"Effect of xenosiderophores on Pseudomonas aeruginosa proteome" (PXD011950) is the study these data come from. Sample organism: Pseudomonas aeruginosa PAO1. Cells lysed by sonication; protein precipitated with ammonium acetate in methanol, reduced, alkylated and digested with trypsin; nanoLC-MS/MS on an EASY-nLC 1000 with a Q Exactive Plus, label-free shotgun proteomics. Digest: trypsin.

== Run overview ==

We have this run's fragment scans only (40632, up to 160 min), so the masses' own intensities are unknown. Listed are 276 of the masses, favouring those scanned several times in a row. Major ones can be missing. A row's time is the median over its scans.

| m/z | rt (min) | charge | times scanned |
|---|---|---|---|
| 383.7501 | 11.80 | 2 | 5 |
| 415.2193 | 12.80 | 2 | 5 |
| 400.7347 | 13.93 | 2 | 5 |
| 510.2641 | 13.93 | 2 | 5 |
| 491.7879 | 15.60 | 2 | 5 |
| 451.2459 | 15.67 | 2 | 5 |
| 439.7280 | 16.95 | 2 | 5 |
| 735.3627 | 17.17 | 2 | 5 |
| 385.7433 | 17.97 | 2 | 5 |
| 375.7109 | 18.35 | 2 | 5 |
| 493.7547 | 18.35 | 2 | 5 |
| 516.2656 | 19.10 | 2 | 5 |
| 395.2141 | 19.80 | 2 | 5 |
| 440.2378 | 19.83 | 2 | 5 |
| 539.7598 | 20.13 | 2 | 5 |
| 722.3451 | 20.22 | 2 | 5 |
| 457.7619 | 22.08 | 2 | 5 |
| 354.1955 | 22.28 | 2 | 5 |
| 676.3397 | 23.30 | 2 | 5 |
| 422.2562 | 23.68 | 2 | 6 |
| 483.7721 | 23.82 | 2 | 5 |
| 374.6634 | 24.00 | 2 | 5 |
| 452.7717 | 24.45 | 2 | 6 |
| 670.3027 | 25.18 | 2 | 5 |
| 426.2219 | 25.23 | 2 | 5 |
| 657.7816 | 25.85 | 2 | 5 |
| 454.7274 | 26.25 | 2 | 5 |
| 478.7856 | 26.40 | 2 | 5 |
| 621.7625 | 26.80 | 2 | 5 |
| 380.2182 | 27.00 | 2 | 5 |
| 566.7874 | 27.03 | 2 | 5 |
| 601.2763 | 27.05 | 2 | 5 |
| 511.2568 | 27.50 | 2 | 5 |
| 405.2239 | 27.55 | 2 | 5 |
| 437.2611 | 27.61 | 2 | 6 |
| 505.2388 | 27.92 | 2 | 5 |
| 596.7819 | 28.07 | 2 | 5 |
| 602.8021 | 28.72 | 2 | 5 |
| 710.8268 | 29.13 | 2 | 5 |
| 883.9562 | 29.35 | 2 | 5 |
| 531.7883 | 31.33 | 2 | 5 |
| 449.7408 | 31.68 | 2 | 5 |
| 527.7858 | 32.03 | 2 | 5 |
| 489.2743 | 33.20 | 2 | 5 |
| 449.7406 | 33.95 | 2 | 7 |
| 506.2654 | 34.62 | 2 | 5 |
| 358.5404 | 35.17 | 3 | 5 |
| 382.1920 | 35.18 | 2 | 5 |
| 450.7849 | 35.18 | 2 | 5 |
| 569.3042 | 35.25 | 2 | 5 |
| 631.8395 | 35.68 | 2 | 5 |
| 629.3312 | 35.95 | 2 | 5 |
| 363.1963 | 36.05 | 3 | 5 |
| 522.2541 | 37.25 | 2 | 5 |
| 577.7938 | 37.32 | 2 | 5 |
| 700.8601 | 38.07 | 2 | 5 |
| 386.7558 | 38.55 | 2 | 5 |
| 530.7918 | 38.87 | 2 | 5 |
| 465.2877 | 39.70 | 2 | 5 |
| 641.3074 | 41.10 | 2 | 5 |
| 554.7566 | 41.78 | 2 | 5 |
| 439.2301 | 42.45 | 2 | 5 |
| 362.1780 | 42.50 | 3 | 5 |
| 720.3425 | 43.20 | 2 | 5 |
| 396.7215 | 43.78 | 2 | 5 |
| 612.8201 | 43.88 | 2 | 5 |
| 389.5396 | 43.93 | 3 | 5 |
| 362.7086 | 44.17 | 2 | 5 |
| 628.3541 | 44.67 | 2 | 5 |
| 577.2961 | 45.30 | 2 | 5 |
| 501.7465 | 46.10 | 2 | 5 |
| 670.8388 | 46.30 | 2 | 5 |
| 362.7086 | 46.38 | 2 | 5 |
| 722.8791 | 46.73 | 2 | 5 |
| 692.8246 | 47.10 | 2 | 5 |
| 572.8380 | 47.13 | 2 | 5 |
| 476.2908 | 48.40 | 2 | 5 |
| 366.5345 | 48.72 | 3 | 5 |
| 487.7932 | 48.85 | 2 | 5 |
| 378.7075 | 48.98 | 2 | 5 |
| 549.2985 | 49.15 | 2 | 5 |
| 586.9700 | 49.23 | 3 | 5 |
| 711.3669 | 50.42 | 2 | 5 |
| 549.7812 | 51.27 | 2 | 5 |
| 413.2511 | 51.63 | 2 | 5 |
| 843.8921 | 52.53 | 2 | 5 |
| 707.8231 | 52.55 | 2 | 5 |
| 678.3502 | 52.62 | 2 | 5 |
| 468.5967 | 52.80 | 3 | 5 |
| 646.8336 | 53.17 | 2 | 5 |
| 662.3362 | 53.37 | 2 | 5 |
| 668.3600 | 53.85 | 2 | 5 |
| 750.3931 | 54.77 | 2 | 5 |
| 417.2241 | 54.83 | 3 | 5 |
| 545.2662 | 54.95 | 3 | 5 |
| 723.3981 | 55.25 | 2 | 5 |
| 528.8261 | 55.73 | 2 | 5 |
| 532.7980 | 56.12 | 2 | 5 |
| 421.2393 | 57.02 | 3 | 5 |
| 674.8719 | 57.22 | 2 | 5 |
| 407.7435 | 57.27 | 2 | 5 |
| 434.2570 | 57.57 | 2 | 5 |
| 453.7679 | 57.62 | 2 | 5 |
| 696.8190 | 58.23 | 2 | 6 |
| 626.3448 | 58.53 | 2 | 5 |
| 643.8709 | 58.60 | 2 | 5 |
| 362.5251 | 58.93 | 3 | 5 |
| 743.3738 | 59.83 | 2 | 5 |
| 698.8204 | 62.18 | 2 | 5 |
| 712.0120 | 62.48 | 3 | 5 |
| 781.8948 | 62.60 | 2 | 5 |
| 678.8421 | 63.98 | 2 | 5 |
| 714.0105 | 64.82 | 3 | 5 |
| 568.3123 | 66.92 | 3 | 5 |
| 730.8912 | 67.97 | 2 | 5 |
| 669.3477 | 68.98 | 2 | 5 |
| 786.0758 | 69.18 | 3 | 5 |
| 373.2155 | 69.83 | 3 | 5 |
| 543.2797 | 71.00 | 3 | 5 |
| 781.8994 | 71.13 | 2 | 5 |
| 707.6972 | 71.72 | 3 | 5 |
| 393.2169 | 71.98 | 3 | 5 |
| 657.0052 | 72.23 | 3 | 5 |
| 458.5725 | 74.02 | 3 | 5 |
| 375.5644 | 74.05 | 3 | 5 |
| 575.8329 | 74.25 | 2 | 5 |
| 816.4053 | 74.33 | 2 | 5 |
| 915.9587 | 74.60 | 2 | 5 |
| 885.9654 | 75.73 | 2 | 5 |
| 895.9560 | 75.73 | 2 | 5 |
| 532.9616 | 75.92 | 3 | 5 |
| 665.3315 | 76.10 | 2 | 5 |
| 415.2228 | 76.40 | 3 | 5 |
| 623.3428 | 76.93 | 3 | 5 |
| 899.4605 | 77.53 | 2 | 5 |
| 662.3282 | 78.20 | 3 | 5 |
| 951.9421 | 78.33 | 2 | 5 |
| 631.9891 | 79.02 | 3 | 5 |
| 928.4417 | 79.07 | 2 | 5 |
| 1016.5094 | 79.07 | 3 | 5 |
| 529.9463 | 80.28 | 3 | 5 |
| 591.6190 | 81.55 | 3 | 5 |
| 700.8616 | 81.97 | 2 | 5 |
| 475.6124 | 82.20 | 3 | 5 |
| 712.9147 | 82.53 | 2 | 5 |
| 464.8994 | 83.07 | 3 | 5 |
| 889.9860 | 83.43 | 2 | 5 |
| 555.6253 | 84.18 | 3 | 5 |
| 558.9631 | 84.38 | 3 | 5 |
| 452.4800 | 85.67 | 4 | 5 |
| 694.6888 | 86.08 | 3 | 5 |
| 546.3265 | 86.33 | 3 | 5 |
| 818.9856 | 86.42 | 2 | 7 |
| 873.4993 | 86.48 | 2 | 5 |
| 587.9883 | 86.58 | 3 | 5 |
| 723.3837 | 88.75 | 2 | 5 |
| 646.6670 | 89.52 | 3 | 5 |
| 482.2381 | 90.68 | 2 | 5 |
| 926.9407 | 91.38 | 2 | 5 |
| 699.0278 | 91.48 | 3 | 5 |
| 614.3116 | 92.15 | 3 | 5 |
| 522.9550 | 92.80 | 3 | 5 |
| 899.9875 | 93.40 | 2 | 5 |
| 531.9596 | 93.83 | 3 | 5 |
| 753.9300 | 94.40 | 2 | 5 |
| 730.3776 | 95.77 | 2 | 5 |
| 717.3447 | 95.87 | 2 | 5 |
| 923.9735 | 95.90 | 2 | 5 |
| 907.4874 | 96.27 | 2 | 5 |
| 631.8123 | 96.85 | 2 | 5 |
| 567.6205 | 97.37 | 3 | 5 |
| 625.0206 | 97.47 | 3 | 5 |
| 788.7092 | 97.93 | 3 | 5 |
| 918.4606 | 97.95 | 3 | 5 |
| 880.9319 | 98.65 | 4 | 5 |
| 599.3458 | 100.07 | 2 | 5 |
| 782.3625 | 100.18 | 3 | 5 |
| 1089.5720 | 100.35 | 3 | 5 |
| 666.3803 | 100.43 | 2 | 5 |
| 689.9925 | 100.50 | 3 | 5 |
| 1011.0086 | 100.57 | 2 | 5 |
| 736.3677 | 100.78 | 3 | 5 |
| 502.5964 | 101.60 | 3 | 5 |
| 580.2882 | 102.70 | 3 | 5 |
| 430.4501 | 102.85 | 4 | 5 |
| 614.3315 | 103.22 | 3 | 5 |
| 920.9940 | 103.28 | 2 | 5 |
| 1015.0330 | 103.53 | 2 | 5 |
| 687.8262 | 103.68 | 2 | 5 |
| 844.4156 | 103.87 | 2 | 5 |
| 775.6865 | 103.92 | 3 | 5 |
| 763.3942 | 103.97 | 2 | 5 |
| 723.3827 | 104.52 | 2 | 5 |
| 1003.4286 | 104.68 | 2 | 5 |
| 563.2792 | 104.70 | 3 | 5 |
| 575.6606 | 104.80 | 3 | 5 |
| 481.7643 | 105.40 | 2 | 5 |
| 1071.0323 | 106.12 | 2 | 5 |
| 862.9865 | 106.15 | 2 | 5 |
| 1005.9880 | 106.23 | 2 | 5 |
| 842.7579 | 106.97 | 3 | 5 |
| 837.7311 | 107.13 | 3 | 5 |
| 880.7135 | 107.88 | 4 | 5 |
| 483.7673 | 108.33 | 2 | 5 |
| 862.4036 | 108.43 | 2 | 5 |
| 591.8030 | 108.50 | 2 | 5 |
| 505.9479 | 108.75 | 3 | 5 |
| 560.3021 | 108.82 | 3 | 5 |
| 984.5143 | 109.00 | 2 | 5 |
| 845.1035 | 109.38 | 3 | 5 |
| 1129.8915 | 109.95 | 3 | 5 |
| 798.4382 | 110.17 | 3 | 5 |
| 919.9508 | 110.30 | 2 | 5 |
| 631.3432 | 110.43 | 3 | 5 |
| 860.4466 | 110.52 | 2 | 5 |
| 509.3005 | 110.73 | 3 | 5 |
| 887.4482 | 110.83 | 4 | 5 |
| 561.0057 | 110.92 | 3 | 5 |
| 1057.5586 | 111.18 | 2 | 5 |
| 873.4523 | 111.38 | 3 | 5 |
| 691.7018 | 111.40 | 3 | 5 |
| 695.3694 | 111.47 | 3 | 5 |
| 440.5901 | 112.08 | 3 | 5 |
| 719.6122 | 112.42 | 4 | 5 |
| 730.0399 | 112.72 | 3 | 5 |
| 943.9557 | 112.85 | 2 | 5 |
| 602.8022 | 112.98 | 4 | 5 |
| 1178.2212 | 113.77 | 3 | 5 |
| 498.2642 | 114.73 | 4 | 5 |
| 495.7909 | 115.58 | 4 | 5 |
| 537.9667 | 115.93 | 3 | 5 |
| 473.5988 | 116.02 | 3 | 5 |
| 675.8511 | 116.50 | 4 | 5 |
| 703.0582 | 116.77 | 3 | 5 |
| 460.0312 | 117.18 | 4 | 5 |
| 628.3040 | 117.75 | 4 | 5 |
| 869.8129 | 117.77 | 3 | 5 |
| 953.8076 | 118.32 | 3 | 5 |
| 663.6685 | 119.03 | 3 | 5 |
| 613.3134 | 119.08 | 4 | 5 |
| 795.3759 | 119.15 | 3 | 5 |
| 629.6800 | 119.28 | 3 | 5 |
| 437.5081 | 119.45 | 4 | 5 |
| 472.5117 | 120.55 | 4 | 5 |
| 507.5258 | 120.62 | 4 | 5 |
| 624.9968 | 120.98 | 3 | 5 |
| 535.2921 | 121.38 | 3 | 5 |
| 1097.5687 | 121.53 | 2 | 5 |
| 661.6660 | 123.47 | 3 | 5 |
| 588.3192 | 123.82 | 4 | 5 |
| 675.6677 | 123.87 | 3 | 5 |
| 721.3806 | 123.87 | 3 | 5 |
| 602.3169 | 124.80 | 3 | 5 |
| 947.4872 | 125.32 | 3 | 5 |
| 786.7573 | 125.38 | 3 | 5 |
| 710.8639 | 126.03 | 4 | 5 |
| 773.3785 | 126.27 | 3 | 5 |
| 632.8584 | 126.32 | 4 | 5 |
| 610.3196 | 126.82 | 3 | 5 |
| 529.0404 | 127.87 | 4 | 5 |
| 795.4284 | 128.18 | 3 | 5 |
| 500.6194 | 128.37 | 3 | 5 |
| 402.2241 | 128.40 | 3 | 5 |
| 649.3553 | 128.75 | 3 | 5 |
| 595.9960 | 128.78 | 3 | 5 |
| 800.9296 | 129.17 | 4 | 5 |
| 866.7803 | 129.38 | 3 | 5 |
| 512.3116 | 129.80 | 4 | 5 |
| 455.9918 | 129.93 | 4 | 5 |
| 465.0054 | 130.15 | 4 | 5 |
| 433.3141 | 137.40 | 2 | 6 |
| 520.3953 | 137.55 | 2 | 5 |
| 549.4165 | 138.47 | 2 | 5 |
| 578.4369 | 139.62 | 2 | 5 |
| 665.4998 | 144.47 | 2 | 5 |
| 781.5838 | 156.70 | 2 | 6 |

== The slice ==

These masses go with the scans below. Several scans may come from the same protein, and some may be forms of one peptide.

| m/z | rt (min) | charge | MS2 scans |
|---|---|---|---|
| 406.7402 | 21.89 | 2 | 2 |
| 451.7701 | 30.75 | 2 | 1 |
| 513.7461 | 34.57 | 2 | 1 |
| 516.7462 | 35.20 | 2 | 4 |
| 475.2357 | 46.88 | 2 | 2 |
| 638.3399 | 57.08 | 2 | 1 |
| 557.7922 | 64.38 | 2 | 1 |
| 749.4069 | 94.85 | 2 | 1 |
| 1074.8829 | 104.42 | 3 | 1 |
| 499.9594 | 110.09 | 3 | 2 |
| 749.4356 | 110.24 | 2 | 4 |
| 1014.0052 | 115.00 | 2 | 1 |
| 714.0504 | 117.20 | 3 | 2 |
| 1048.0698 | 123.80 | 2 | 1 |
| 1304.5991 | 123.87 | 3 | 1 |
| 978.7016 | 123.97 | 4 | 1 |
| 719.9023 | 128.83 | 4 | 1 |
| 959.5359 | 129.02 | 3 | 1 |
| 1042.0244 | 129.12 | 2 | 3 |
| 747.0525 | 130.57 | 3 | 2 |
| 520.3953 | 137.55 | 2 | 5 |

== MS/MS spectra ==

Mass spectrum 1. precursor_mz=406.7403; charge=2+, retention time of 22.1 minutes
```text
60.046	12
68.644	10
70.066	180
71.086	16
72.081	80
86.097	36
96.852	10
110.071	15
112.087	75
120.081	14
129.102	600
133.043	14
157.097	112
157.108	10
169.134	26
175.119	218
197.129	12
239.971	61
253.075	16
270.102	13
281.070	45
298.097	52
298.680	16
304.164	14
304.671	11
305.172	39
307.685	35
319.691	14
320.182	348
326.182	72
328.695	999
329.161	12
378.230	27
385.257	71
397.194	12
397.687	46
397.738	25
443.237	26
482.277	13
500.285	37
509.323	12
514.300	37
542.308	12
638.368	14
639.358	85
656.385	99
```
Sequence: GVPVRER - 95%
Labelled peaks:
* 70.066 = immonium P
* 72.081 = immonium V
* 112.087 = immonium R-NH3
* 129.102 = a2
* 157.097 = b2
* 157.108 = y1-H2O
* 169.134 = int. VP-CO
* 175.119 = y1
* 197.129 = int. VP
* 304.164 = y2
* 319.691 = y5-H2O++
* 320.182 = y5-NH3++
* 328.695 = y5++
* 378.230 = y6++
* 397.738 = precursor-H2O++
* 443.237 = y3-NH3
* 509.323 = b5
* 542.308 = y4-NH3
* 638.368 = b6
* 639.358 = y5-NH3
* 656.385 = y5

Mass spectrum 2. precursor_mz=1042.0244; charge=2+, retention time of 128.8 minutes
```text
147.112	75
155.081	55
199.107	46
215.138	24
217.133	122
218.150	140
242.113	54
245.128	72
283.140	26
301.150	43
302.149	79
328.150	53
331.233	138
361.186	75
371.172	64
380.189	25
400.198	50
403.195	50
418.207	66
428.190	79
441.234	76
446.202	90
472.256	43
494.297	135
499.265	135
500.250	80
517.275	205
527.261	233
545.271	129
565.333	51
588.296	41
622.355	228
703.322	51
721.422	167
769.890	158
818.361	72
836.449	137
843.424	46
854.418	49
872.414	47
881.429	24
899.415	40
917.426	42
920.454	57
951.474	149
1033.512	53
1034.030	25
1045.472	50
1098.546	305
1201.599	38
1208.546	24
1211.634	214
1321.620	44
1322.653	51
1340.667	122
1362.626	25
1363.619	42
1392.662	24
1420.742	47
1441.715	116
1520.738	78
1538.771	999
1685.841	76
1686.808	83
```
Sequence: VGSGPFPTELFDDVGAYLAK - 99%
Labelled peaks:
* 147.112 = y1
* 155.081 = int. GP
* 199.107 = int. PT
* 217.133 = int. PF-CO
* 218.150 = y2
* 242.113 = int. SGP
* 245.128 = int. PF
* 283.140 = b4-H2O
* 301.150 = b4
* 302.149 = int. GPF
* 328.150 = int. PTE
* 331.233 = y3
* 380.189 = b5-H2O
* 441.234 = int. PTEL
* 494.297 = y4
* 517.275 = a6
* 527.261 = b6-H2O
* 545.271 = b6
* 565.333 = y5
* 622.355 = y6
* 721.422 = y7
* 769.890 = y14++
* 836.449 = y8
* 843.424 = y15++
* 872.414 = b9
* 920.454 = y17++
* 951.474 = y9
* 1033.512 = precursor-NH3++
* 1098.546 = y10
* 1211.634 = y11
* 1322.653 = y12-H2O
* 1340.667 = y12
* 1362.626 = b13
* 1441.715 = y13
* 1538.771 = y14
* 1685.841 = y15

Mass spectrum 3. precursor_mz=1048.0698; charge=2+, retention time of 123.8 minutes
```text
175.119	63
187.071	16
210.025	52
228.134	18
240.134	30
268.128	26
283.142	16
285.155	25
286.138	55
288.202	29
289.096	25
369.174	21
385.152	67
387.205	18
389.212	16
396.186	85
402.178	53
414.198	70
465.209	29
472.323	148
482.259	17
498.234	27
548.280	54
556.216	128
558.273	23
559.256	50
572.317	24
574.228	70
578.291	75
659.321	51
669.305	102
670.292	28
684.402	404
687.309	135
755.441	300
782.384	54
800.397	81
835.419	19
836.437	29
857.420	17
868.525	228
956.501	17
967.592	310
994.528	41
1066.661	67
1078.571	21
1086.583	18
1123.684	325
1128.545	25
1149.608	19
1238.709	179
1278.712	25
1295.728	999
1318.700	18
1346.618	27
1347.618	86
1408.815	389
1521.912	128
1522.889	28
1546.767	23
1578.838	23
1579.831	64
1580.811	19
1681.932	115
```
Sequence: EGVQC[Carbamidomethyl]LIGN[Deamidated]GVVLAPDALLR - 99%
Labelled peaks:
* 175.119 = y1
* 187.071 = b2
* 228.134 = int. VQ
* 268.128 = b3-H2O
* 285.155 = int. GVQ
* 286.138 = b3
* 288.202 = y2
* 289.096 = int. QC[Carbamidomethyl]
* 387.205 = int. C[Carbamidomethyl]LI
* 396.186 = b4-H2O
* 402.178 = int. QC[Carbamidomethyl]L
* 414.198 = b4
* 472.323 = y4
* 556.216 = b5-H2O
* 574.228 = b5
* 659.321 = a6
* 669.305 = b6-H2O
* 670.292 = b6-NH3
* 684.402 = y6
* 687.309 = b6
* 755.441 = y7
* 782.384 = b7-H2O
* 800.397 = b7
* 857.420 = b8
* 868.525 = y8
* 967.592 = y9
* 1066.661 = y10
* 1123.684 = y11
* 1128.545 = b11
* 1238.709 = y12
* 1278.712 = y13-NH3
* 1295.728 = y13
* 1408.815 = y14
* 1521.912 = y15
* 1681.932 = y16

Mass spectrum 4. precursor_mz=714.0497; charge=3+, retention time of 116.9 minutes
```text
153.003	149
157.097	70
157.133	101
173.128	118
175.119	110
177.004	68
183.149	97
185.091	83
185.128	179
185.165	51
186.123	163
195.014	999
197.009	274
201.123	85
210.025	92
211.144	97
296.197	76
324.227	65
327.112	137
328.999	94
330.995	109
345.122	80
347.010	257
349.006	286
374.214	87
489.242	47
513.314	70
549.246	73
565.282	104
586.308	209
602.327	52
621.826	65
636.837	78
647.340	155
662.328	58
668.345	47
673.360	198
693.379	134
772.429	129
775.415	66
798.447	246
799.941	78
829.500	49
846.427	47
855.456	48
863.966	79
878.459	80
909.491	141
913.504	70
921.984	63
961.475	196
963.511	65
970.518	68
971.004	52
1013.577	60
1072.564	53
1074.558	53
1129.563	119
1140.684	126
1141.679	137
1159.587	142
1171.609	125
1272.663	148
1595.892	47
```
Sequence: ISPSC[Carbamidomethyl]PLILSYHVALDQAR - 90%
Labelled peaks:
* 173.128 = a2
* 175.119 = y1
* 201.123 = b2
* 324.227 = int. PLI
* 327.112 = int. PSC[Carbamidomethyl]-H2O
* 345.122 = int. PSC[Carbamidomethyl]
* 374.214 = y3
* 489.242 = y4
* 602.327 = y5
* 636.837 = y11++
* 647.340 = y17+++
* 668.345 = int. PSC[Carbamidomethyl]PLI
* 673.360 = y6
* 693.379 = y12++
* 772.429 = y7
* 798.447 = y14++
* 878.459 = y15++
* 909.491 = y8
* 921.984 = y16++
* 970.518 = y17++
* 1072.564 = y9
* 1159.587 = y10
* 1272.663 = y11
* 1595.892 = y14

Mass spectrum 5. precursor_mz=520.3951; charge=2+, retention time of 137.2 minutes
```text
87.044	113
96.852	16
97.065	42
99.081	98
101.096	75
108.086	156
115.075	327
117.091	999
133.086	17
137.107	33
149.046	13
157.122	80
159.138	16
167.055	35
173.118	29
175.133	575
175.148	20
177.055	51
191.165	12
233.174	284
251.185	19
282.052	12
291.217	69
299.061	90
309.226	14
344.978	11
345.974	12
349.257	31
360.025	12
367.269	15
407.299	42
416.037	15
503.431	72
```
Sequence: none found

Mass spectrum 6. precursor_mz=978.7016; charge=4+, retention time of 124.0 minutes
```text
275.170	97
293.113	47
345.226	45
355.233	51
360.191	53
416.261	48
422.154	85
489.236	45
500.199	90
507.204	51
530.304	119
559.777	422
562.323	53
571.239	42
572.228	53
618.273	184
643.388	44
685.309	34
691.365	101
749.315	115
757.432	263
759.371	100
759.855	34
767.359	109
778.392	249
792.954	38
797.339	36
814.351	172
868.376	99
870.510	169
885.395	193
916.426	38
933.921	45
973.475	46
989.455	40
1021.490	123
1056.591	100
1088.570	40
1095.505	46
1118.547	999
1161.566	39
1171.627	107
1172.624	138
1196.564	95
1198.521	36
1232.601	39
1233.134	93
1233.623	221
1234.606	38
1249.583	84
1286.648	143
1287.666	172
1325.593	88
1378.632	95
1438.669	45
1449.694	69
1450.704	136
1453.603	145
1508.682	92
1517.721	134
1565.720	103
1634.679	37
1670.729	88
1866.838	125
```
Sequence: NADGDVLEAPTDADSYIGLQPVYEEMPGWSESTVGAK - 90%
Labelled peaks:
* 275.170 = y3
* 293.113 = int. YE
* 360.191 = int. PVY
* 422.154 = int. YEE
* 489.236 = int. PVYE
* 500.199 = int. PTDAD
* 559.777 = y11++
* 562.323 = y6
* 572.228 = b6
* 618.273 = int. PVYEE
* 685.309 = b7
* 691.365 = y7
* 749.315 = int. PVYEEM
* 778.392 = y8
* 797.339 = b8-NH3
* 814.351 = b8
* 868.376 = b9-NH3
* 885.395 = b9
* 933.921 = y17++
* 989.455 = y18-NH3++
* 1021.490 = y10
* 1118.547 = y11
* 1198.521 = b12
* 1249.583 = y12
* 1378.632 = y13
* 1453.603 = b15-H2O
* 1634.679 = b16
* 1670.729 = y15
* 1866.838 = y17

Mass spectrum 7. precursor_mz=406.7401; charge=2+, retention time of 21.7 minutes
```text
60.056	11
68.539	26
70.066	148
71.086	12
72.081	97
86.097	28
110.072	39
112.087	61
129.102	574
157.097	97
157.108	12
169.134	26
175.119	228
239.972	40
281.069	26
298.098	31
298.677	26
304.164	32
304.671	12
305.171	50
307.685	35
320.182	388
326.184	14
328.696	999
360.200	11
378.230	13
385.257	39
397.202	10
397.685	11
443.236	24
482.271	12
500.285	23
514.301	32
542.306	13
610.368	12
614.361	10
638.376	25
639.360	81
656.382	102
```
The same precursor as scan 1 and at about the same time. Shared peaks include scan 1's b2, y1, y2, y5, y5++ and y6++.
Sequence: GVPVRER - 90%
Labelled peaks:
* 70.066 = immonium P
* 72.081 = immonium V
* 112.087 = immonium R-NH3
* 129.102 = a2
* 157.097 = b2
* 157.108 = y1-H2O
* 175.119 = y1
* 304.164 = y2
* 320.182 = y5-NH3++
* 328.696 = y5++
* 378.230 = y6++
* 443.236 = y3-NH3
* 482.271 = int. PVRE
* 542.306 = y4-NH3
* 638.376 = y5-H2O
* 639.360 = y5-NH3
* 656.382 = y5

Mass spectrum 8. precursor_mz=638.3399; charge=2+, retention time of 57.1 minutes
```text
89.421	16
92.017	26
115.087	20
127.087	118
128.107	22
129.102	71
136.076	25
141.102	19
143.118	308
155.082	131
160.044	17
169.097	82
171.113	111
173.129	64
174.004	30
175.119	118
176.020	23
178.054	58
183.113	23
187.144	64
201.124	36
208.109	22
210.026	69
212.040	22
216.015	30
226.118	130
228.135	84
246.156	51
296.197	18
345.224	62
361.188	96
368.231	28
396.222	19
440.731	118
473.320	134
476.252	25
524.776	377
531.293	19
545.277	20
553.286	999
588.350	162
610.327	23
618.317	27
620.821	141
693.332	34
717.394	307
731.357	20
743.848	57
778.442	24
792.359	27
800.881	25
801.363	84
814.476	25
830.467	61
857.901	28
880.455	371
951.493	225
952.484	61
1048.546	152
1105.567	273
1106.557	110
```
Sequence: GIGPAYEDKVAR - 99%
Labelled peaks:
* 127.087 = int. GP-CO
* 136.076 = immonium Y
* 141.102 = int. PA-CO
* 143.118 = a2
* 155.082 = int. GP
* 169.097 = int. PA
* 171.113 = b2
* 175.119 = y1
* 226.118 = int. GPA
* 228.135 = b3
* 246.156 = y2
* 345.224 = y3
* 368.231 = a5
* 396.222 = b5
* 440.731 = y7++
* 473.320 = y4
* 476.252 = y8++
* 524.776 = y9++
* 553.286 = y10++
* 588.350 = y5
* 717.394 = y6
* 880.455 = y7
* 951.493 = y8
* 1048.546 = y9
* 1105.567 = y10

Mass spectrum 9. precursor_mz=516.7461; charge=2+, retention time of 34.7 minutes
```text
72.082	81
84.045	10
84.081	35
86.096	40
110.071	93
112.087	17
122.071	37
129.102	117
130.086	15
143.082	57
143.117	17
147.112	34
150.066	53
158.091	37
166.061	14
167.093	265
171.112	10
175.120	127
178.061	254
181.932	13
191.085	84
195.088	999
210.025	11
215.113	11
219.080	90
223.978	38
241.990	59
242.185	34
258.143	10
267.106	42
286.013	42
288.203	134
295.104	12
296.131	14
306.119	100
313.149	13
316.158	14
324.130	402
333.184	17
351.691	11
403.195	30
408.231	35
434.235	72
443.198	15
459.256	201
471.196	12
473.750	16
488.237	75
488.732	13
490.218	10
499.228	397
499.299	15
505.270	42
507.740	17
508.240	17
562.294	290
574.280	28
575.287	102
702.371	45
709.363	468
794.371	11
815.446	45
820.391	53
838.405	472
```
Sequence: GHEFGATTGR - 99%
Labelled peaks:
* 84.045 = immonium E-H2O
* 110.071 = immonium H
* 112.087 = immonium R-NH3
* 158.091 = y1-NH3
* 167.093 = a2
* 175.120 = y1
* 195.088 = b2
* 215.113 = y2-NH3
* 306.119 = b3-H2O
* 316.158 = y3-NH3
* 324.130 = b3
* 333.184 = y3
* 434.235 = y4
* 471.196 = b4
* 488.237 = y9++
* 505.270 = y5
* 507.740 = precursor-H2O++
* 508.240 = precursor-H2O++ isotope
* 562.294 = y6
* 709.363 = y7
* 820.391 = y8-H2O
* 838.405 = y8

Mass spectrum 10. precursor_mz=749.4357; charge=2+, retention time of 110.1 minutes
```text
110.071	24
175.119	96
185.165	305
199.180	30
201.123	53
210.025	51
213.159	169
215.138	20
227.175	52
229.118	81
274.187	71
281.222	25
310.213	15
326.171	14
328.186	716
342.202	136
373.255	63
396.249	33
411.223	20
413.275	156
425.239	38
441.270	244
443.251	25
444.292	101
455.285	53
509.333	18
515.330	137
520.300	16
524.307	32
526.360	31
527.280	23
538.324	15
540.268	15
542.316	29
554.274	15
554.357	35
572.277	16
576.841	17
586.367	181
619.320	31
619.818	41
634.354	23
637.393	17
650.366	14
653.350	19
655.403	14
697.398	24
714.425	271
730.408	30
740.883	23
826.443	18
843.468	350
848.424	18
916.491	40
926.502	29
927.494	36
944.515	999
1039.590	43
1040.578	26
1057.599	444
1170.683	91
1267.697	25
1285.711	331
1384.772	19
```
Sequence: IVDLLTEQAAAVVR - 99%
Labelled peaks:
* 175.119 = y1
* 185.165 = a2
* 199.180 = int. LL-CO
* 201.123 = int. DL-CO
* 213.159 = b2
* 215.138 = int. LT
* 227.175 = int. LL
* 229.118 = int. DL
* 274.187 = y2
* 328.186 = b3
* 342.202 = int. DLL
* 373.255 = y3
* 413.275 = a4
* 441.270 = b4
* 443.251 = int. DLLT
* 444.292 = y4
* 515.330 = y5
* 520.300 = y10-H2O++
* 526.360 = a5
* 554.357 = b5
* 576.841 = y11-H2O++
* 586.367 = y6
* 634.354 = y12-H2O++
* 637.393 = b6-H2O
* 655.403 = b6
* 697.398 = y7-NH3
* 714.425 = y7
* 826.443 = y8-NH3
* 843.468 = y8
* 926.502 = y9-H2O
* 927.494 = y9-NH3
* 944.515 = y9
* 1039.590 = y10-H2O
* 1040.578 = y10-NH3
* 1057.599 = y10
* 1170.683 = y11
* 1267.697 = y12-H2O
* 1285.711 = y12
* 1384.772 = y13

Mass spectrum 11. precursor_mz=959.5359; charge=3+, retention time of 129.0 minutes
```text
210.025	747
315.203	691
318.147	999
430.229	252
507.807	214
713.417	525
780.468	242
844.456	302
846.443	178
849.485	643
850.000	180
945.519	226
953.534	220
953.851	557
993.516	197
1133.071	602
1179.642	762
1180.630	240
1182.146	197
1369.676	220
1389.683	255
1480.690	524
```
Sequence: RVEELVGAPIDIISTGPDRNETIILR - 60%; else something else - 40%
Labelled peaks:
* 507.807 = y8++
* 849.485 = y15++
* 953.534 = precursor-H2O+++
* 953.851 = precursor-NH3+++
* 1179.642 = b11
* 1182.146 = y22++

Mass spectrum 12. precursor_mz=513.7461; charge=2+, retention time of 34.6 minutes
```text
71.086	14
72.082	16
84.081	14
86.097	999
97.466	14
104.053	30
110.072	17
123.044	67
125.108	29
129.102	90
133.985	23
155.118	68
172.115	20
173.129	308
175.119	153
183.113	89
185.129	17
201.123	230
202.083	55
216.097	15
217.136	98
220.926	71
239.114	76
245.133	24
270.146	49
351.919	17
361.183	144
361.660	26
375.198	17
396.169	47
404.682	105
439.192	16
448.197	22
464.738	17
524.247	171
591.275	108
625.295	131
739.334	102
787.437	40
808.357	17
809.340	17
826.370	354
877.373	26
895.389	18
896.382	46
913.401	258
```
Sequence: LSSNTYGER - 99%
Labelled peaks:
* 86.097 = immonium L/I
* 173.129 = a2
* 175.119 = y1
* 183.113 = b2-H2O
* 201.123 = b2
* 202.083 = int. SN
* 216.097 = int. NT
* 270.146 = b3-H2O
* 361.183 = y3
* 361.660 = y6-NH3++
* 404.682 = y7-H2O++
* 448.197 = y8-H2O++
* 524.247 = y4
* 625.295 = y5
* 739.334 = y6
* 808.357 = y7-H2O
* 809.340 = y7-NH3
* 826.370 = y7
* 895.389 = y8-H2O
* 896.382 = y8-NH3
* 913.401 = y8

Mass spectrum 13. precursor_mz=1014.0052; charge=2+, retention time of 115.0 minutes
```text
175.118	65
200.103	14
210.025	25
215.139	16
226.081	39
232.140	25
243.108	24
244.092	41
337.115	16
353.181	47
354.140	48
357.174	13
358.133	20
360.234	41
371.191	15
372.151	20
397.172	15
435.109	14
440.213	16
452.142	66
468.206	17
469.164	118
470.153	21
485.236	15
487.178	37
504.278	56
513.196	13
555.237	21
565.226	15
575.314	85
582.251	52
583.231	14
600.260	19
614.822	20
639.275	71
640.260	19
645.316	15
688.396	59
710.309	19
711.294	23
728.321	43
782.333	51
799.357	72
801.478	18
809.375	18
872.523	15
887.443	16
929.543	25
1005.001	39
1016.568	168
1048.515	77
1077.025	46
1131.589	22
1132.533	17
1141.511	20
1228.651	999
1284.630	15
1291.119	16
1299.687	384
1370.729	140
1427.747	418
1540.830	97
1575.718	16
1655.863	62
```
Sequence: ENQDLGAAPDSGALLASLER - 99%
Labelled peaks:
* 175.118 = y1
* 200.103 = int. GAA
* 226.081 = b2-H2O
* 243.108 = int. NQ
* 244.092 = b2
* 354.140 = b3-H2O
* 357.174 = int. QDL
* 358.133 = int. NQD
* 372.151 = b3
* 469.164 = b4-H2O
* 470.153 = b4-NH3
* 487.178 = b4
* 504.278 = y4
* 575.314 = y5
* 582.251 = b5-H2O
* 583.231 = b5-NH3
* 600.260 = b5
* 614.822 = y12++
* 639.275 = b6-H2O
* 640.260 = b6-NH3
* 688.396 = y6
* 710.309 = b7-H2O
* 711.294 = b7-NH3
* 728.321 = b7
* 782.333 = b8-NH3
* 799.357 = b8
* 801.478 = y7
* 872.523 = y8
* 929.543 = y9
* 1005.001 = precursor-H2O++
* 1016.568 = y10
* 1131.589 = y11
* 1228.651 = y12
* 1299.687 = y13
* 1370.729 = y14
* 1427.747 = y15
* 1540.830 = y16
* 1655.863 = y17

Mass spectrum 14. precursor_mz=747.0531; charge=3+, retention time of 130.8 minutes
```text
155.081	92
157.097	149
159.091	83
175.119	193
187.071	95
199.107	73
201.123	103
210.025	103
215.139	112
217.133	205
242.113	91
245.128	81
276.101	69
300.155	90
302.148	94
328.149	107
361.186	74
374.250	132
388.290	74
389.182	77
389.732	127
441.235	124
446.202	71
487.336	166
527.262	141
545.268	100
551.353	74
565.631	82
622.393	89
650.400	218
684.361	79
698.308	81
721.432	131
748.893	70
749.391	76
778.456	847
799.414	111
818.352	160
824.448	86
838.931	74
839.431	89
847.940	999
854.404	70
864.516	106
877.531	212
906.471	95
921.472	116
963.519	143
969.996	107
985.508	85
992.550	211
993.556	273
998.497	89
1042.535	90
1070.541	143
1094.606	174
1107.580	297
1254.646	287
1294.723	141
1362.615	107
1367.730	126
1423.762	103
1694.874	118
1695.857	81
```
Relative to scan 2, the neutral mass is about 156.10 Da heavier. Shared peaks include that scan's b6 and b13. Shifted by that mass: scan 2's y2 to 374.250 (y3 here), y3 to 487.336 (y4 here), y4 to 650.400 (y5 here), y5 to 721.432 (y6 here), y6 to 778.456 (y7 here).
Sequence: VGSGPFPTELFDDVGAYLAKR - 99%
Labelled peaks:
* 155.081 = int. GP
* 157.097 = b2
* 175.119 = y1
* 199.107 = int. PT
* 217.133 = int. PF-CO
* 242.113 = int. SGP
* 245.128 = int. PF
* 302.148 = int. GPF
* 328.149 = int. PTE
* 374.250 = y3
* 389.182 = int. SGPF
* 389.732 = y7++
* 441.235 = int. PTEL
* 487.336 = y4
* 527.262 = b6-H2O
* 545.268 = b6
* 650.400 = y5
* 684.361 = y12++
* 721.432 = y6
* 748.893 = y13++
* 749.391 = y13++ isotope
* 778.456 = y7
* 799.414 = y14++
* 838.931 = y15-H2O++
* 839.431 = y15-NH3++
* 847.940 = y15++
* 854.404 = b9-H2O
* 877.531 = y8
* 921.472 = y16++
* 969.996 = y17++
* 985.508 = b10
* 992.550 = y9
* 998.497 = y18++
* 1070.541 = y20++
* 1107.580 = y10
* 1254.646 = y11
* 1362.615 = b13
* 1367.730 = y12
* 1694.874 = y15

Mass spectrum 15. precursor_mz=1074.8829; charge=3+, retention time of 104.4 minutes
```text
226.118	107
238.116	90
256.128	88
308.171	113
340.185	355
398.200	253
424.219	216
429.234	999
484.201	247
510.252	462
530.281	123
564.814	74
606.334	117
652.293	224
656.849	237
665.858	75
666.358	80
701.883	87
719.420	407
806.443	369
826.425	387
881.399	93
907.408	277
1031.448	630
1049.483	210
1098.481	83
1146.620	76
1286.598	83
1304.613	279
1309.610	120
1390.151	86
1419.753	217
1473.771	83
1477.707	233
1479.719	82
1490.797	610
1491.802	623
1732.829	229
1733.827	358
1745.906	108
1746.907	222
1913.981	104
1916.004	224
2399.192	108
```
Sequence: GLHAINISPATATTAAPSAPAPQEEPQATPIEA - 90%
Labelled peaks:
* 226.118 = int. PQ
* 238.116 = int. SPA-H2O
* 256.128 = int. SPA
* 308.171 = b3
* 340.185 = int. PIE
* 398.200 = int. PQAT
* 424.219 = int. PSAPA
* 429.234 = y4
* 484.201 = int. PQEE
* 530.281 = y5
* 564.814 = b12-H2O++
* 606.334 = b6
* 652.293 = int. PAPQEE
* 665.858 = b14-H2O++
* 666.358 = b14-NH3++
* 719.420 = b7
* 806.443 = b8
* 826.425 = y8
* 1146.620 = b12
* 1309.610 = y12
* 1419.753 = b15
* 1473.771 = b16-NH3
* 1477.707 = y14
* 1490.797 = b16
* 1491.802 = b16 isotope
* 1732.829 = y17
* 1733.827 = y17 isotope
* 1745.906 = b19
* 1746.907 = b19 isotope
* 1913.981 = b21
* 2399.192 = y25-H2O

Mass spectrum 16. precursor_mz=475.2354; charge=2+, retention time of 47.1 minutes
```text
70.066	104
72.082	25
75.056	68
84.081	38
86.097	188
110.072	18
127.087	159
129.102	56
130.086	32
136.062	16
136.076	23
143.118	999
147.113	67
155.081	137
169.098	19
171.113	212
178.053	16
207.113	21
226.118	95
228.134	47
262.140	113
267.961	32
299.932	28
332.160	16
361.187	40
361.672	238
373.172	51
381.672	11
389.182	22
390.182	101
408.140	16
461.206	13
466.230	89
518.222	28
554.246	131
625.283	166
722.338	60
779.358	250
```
Relative to scan 8, the neutral mass is about 326.21 Da lighter. The peaks in common include scan 8's b2 and b3. Moved by the same mass: that scan's y4 to 147.113 (y1 here), y5 to 262.140 (y2 here), y7 to 554.246 (y4 here), y8 to 625.283 (y5 here), y9 to 722.338 (y6 here).
Sequence: GIGPAYEDK - 99%
Labelled peaks:
* 70.066 = immonium P
* 84.081 = immonium K-NH3
* 86.097 = immonium L/I
* 127.087 = int. GP-CO
* 129.102 = y1-H2O
* 130.086 = y1-NH3
* 136.076 = immonium Y
* 143.118 = a2
* 147.113 = y1
* 155.081 = int. GP
* 169.098 = int. PA
* 171.113 = b2
* 226.118 = int. GPA
* 228.134 = b3
* 262.140 = y2
* 332.160 = int. PAY
* 361.672 = y6++
* 373.172 = y3-H2O
* 381.672 = y7-NH3++
* 389.182 = int. GPAY
* 390.182 = y7++
* 408.140 = int. YED
* 461.206 = int. PAYE
* 466.230 = precursor-H2O++
* 554.246 = y4
* 625.283 = y5
* 722.338 = y6
* 779.358 = y7

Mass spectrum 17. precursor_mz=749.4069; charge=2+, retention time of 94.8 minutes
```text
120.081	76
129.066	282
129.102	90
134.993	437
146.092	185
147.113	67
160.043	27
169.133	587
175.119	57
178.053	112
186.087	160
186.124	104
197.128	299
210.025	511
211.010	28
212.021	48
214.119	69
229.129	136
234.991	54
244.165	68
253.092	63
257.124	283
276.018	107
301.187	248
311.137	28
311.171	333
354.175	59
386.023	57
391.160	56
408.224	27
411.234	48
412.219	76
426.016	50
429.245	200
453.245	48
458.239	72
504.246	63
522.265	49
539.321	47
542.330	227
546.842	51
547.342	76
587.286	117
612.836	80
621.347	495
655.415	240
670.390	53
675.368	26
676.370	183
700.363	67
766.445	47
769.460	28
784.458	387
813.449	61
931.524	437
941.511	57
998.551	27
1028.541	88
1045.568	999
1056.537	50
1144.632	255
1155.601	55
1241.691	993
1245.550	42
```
Sequence: AGQPVNFEIIQGPK - 99%
Labelled peaks:
* 120.081 = immonium F
* 129.066 = b2
* 129.102 = y1-H2O
* 147.113 = y1
* 169.133 = int. PV-CO
* 186.087 = int. GQ
* 186.124 = int. VN-CO
* 197.128 = int. PV
* 214.119 = int. VN
* 229.129 = a3
* 244.165 = y2
* 257.124 = b3
* 301.187 = y3
* 311.171 = int. PVN
* 354.175 = b4
* 391.160 = int. NFE
* 411.234 = y4-H2O
* 412.219 = y4-NH3
* 429.245 = y4
* 453.245 = b5
* 458.239 = int. PVNF
* 504.246 = int. NFEI
* 542.330 = y5
* 587.286 = int. PVNFE
* 612.836 = y11-NH3++
* 621.347 = y11++
* 655.415 = y6
* 676.370 = y12-H2O++
* 700.363 = int. PVNFEI
* 766.445 = y7-H2O
* 784.458 = y7
* 931.524 = y8
* 1028.541 = y9-NH3
* 1045.568 = y9
* 1144.632 = y10
* 1241.691 = y11

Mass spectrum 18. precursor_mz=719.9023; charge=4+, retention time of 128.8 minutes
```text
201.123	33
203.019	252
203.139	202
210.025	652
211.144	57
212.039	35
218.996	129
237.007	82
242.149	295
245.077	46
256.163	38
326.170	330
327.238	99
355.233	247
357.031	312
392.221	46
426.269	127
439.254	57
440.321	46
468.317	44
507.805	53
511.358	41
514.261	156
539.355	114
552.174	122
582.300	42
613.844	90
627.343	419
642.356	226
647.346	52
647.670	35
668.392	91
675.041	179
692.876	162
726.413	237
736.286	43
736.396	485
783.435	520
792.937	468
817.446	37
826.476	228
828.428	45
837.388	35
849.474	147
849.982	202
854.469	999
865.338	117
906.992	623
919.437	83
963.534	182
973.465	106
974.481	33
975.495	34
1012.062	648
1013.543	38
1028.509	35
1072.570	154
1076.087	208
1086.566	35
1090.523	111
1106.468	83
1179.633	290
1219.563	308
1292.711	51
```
Sequence: RVEELVGAPIDIISTGPDRNETIILR - 99%
Labelled peaks:
* 201.123 = int. IS
* 211.144 = int. PI
* 326.170 = int. PID
* 392.221 = b7++
* 439.254 = int. PIDI
* 507.805 = y8++
* 514.261 = b4
* 613.844 = y10++
* 627.343 = b5
* 642.356 = y11++
* 675.041 = y18+++
* 692.876 = y12++
* 726.413 = b6
* 736.396 = y13++
* 783.435 = b7
* 792.937 = y14++
* 817.446 = b16-NH3++
* 826.476 = a8
* 849.474 = y15++
* 849.982 = y15++ isotope
* 854.469 = b8
* 906.992 = y16++
* 963.534 = y17++
* 1012.062 = y18++
* 1076.087 = y20++
* 1179.633 = b11
* 1292.711 = b12

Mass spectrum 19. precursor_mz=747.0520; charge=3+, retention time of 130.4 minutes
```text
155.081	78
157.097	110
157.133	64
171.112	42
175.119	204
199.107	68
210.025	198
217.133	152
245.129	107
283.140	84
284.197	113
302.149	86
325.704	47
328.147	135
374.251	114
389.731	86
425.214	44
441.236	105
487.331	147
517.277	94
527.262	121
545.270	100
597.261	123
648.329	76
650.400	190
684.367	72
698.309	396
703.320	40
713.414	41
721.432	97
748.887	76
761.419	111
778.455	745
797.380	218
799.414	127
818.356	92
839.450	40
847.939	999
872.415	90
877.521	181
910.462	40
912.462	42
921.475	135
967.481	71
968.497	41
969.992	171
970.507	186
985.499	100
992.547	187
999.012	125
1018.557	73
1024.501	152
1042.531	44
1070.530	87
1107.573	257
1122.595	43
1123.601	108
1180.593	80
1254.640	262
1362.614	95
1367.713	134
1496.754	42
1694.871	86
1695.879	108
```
The same precursor as scan 14 and at about the same time. The peaks in common include that scan's y12++, y13++, y14++, y15, y15++, y16++, y17++ and y20++.
Sequence: VGSGPFPTELFDDVGAYLAKR - 99%
Labelled peaks:
* 155.081 = int. GP
* 157.097 = b2
* 171.112 = int. PT-CO
* 175.119 = y1
* 199.107 = int. PT
* 217.133 = int. PF-CO
* 245.129 = int. PF
* 283.140 = b4-H2O
* 302.149 = int. GPF
* 325.704 = y5++
* 328.147 = int. PTE
* 374.251 = y3
* 389.731 = y7++
* 441.236 = int. PTEL
* 487.331 = y4
* 517.277 = a6
* 527.262 = b6-H2O
* 545.270 = b6
* 650.400 = y5
* 684.367 = y12++
* 721.432 = y6
* 748.887 = y13++
* 761.419 = y7-NH3
* 778.455 = y7
* 799.414 = y14++
* 847.939 = y15++
* 872.415 = b9
* 877.521 = y8
* 912.462 = y16-H2O++
* 921.475 = y16++
* 967.481 = b10-H2O
* 969.992 = y17++
* 985.499 = b10
* 992.547 = y9
* 1024.501 = b20-NH3++
* 1070.530 = y20++
* 1107.573 = y10
* 1254.640 = y11
* 1362.614 = b13
* 1367.713 = y12
* 1496.754 = y13
* 1694.871 = y15
* 1695.879 = y15 isotope

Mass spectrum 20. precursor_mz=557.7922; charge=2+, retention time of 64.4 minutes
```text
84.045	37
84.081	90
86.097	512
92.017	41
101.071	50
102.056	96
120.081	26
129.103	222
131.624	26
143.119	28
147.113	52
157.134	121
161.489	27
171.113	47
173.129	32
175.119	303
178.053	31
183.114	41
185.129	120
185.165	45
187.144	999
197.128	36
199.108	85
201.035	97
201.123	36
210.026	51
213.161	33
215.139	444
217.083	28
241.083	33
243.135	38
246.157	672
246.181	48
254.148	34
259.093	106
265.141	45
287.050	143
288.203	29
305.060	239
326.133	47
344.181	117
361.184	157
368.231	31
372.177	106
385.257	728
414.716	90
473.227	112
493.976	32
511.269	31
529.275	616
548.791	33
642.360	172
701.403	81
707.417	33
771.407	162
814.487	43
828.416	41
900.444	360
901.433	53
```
Sequence: TLEELPAN[Deamidated]AR - 99%
Labelled peaks:
* 84.045 = immonium E-H2O
* 86.097 = immonium L/I
* 102.056 = immonium E
* 175.119 = y1
* 187.144 = a2
* 197.128 = b2-H2O
* 215.139 = b2
* 241.083 = int. EE-H2O
* 243.135 = int. LE
* 246.157 = y2
* 259.093 = int. EE
* 265.141 = y5++
* 344.181 = b3
* 361.184 = y3
* 372.177 = int. LEE
* 473.227 = b4
* 529.275 = y5
* 548.791 = precursor-H2O++
* 642.360 = y6
* 771.407 = y7
* 900.444 = y8

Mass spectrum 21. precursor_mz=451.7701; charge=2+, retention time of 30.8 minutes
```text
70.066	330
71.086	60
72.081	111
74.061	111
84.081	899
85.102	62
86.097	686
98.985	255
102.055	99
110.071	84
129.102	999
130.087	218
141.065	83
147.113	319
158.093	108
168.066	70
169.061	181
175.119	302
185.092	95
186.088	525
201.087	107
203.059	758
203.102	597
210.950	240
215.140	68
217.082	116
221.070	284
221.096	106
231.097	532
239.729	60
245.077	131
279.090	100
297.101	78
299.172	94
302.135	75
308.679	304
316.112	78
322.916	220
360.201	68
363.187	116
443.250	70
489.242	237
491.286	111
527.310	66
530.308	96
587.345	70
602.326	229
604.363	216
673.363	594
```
Sequence: ANLLKSEK - 85%; else something else - 15%
Labelled peaks:
* 84.081 = immonium K-NH3
* 86.097 = immonium L/I
* 102.055 = immonium E
* 129.102 = y1-H2O
* 130.087 = y1-NH3
* 147.113 = y1
* 158.093 = a2
* 169.061 = b2-NH3
* 186.088 = b2
* 299.172 = b3
* 363.187 = y3
* 443.250 = precursor-NH3++
* 491.286 = y4
* 587.345 = y5-NH3
* 604.363 = y5

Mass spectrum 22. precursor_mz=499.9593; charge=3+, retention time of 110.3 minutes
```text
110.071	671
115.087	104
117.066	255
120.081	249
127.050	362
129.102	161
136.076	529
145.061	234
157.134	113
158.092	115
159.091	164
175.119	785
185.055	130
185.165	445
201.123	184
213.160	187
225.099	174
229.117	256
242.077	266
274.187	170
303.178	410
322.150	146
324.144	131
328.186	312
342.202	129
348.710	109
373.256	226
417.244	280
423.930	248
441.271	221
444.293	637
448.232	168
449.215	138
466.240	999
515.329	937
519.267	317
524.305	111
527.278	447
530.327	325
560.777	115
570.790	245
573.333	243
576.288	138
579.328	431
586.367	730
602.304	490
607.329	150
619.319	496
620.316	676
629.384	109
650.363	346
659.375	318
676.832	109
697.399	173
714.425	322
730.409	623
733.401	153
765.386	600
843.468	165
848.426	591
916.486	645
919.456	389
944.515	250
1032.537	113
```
The same neutral mass as scan 10, at another charge and at about the same time. Shared peaks include that scan's y2, y3, y4, y5, y6, y7, y8 and y9.
Sequence: IVDLLTEQAAAVVR - 99%
Labelled peaks:
* 158.092 = y1-NH3
* 175.119 = y1
* 185.165 = a2
* 213.160 = b2
* 274.187 = y2
* 328.186 = b3
* 342.202 = int. DLL
* 373.256 = y3
* 441.271 = b4
* 444.293 = y4
* 515.329 = y5
* 586.367 = y6
* 697.399 = y7-NH3
* 714.425 = y7
* 843.468 = y8
* 944.515 = y9
Probable co-eluting peptide: RGAYATLDALYGAR (3+, m/z 499.93): y3 303.178, b4 448.232, y4 466.240, b5 519.267, y5 579.328, b6 620.316, y6 650.363, b7 733.401, y7 765.386, b8 848.426, b9 919.456

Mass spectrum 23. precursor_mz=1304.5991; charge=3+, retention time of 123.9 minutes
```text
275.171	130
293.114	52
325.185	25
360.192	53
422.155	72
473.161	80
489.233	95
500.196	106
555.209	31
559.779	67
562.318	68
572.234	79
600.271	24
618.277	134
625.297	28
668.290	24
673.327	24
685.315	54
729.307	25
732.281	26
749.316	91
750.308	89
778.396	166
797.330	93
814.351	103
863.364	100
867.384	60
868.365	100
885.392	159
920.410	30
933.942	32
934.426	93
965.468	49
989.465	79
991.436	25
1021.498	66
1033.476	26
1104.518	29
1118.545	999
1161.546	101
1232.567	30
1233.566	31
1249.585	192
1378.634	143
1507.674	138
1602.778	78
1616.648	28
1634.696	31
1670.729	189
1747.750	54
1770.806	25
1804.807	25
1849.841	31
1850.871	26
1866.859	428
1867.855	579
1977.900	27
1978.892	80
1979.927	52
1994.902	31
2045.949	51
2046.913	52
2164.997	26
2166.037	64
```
Same neutral mass as scan 6, at another charge and at about the same time. Shared peaks include scan 6's y10, y11, y11++, y12, y13, y15, y17 and y17++.
Sequence: NADGDVLEAPTDADSYIGLQPVYEEMPGWSESTVGAK - 99%
Labelled peaks:
* 275.171 = y3
* 293.114 = int. YE
* 325.185 = int. QPV
* 360.192 = int. PVY
* 422.155 = int. YEE
* 473.161 = b5
* 489.233 = int. PVYE
* 500.196 = int. PTDAD
* 555.209 = b6-NH3
* 559.779 = y11++
* 562.318 = y6
* 572.234 = b6
* 618.277 = int. PVYEE
* 625.297 = y12++
* 668.290 = b7-NH3
* 685.315 = b7
* 749.316 = int. PVYEEM
* 778.396 = y8
* 797.330 = b8-NH3
* 814.351 = b8
* 867.384 = b9-H2O
* 868.365 = b9-NH3
* 885.392 = b9
* 933.942 = y17++
* 989.465 = y18-NH3++
* 1021.498 = y10
* 1118.545 = y11
* 1232.567 = y12-NH3
* 1233.566 = y12-NH3 isotope
* 1249.585 = y12
* 1378.634 = y13
* 1507.674 = y14
* 1616.648 = b16-H2O
* 1634.696 = b16
* 1670.729 = y15
* 1747.750 = b17
* 1804.807 = b18
* 1849.841 = y17-NH3
* 1866.859 = y17
* 1867.855 = y17 isotope
* 1977.900 = y18-NH3
* 1994.902 = y18
* 2045.949 = b20
* 2164.997 = y20

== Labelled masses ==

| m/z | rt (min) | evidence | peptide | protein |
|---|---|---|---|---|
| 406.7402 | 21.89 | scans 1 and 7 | GVPVRER | purA (or a close relative) |
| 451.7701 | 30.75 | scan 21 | ANLLKSEK | VacJ family lipoprotein (Q9I043) |
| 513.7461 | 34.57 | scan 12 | LSSNTYGER | Metalloprotease TldD/E C-terminal domain-containing protein (Q9I0V3) |
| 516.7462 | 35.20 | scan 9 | GHEFGATTGR | purA |
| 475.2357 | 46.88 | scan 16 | GIGPAYEDK | purA |
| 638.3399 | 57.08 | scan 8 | GIGPAYEDKVAR | purA |
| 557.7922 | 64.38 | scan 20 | TLEELPAN[Deamidated]AR | purA |
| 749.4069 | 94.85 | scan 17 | AGQPVNFEIIQGPK | cspD |
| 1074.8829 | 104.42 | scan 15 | GLHAINISPATATTAAPSAPAPQEEPQATPIEA | cspD |
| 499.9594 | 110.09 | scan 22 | IVDLLTEQAAAVVR | purA |
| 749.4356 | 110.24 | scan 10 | IVDLLTEQAAAVVR | purA |
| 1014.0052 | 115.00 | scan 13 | ENQDLGAAPDSGALLASLER | Metalloprotease TldD/E C-terminal domain-containing protein (Q9I0V3) |
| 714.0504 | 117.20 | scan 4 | ISPSC[Carbamidomethyl]PLILSYHVALDQAR | purA |
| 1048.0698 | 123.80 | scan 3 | EGVQC[Carbamidomethyl]LIGN[Deamidated]GVVLAPDALLR | purA |
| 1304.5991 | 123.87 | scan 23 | NADGDVLEAPTDADSYIGLQPVYEEMPGWSESTVGAK | purA |
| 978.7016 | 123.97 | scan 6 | NADGDVLEAPTDADSYIGLQPVYEEMPGWSESTVGAK | purA |
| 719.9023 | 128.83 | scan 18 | RVEELVGAPIDIISTGPDRNETIILR | purA |
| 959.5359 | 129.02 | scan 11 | RVEELVGAPIDIISTGPDRNETIILR (uncertain) | purA, if the peptide is right |
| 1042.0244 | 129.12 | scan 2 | VGSGPFPTELFDDVGAYLAK | purA |
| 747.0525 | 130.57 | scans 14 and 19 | VGSGPFPTELFDDVGAYLAKR | purA |
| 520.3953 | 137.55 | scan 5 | no label | - |

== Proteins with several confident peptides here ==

- Scans 1, 2, 3, 4, 6, 7, 8, 9, 10, 14, 16, 18, 19, 20, 22 and 23: 12 peptides of Adenylosuccinate synthetase (purA, Q9HUM6). These scans cover residues 20-33, 63-82, 91-97, 100-118, 133-144, 274-304, 350-396 and 401-426 of its 430 residues. 1 of the peptides could also come from a close relative. Scan 11 may belong here too.
- Scans 12 and 13: 2 peptides of Metalloprotease TldD/E C-terminal domain-containing protein (PA2530, Q9I0V3). These scans cover residues 112-131 and 414-422 of its 441 residues.
- Scans 15 and 17: 2 peptides of Cold shock-like protein CspD (cspD, Q9I0L6). These scans cover residues 44-90 of its 90 residues.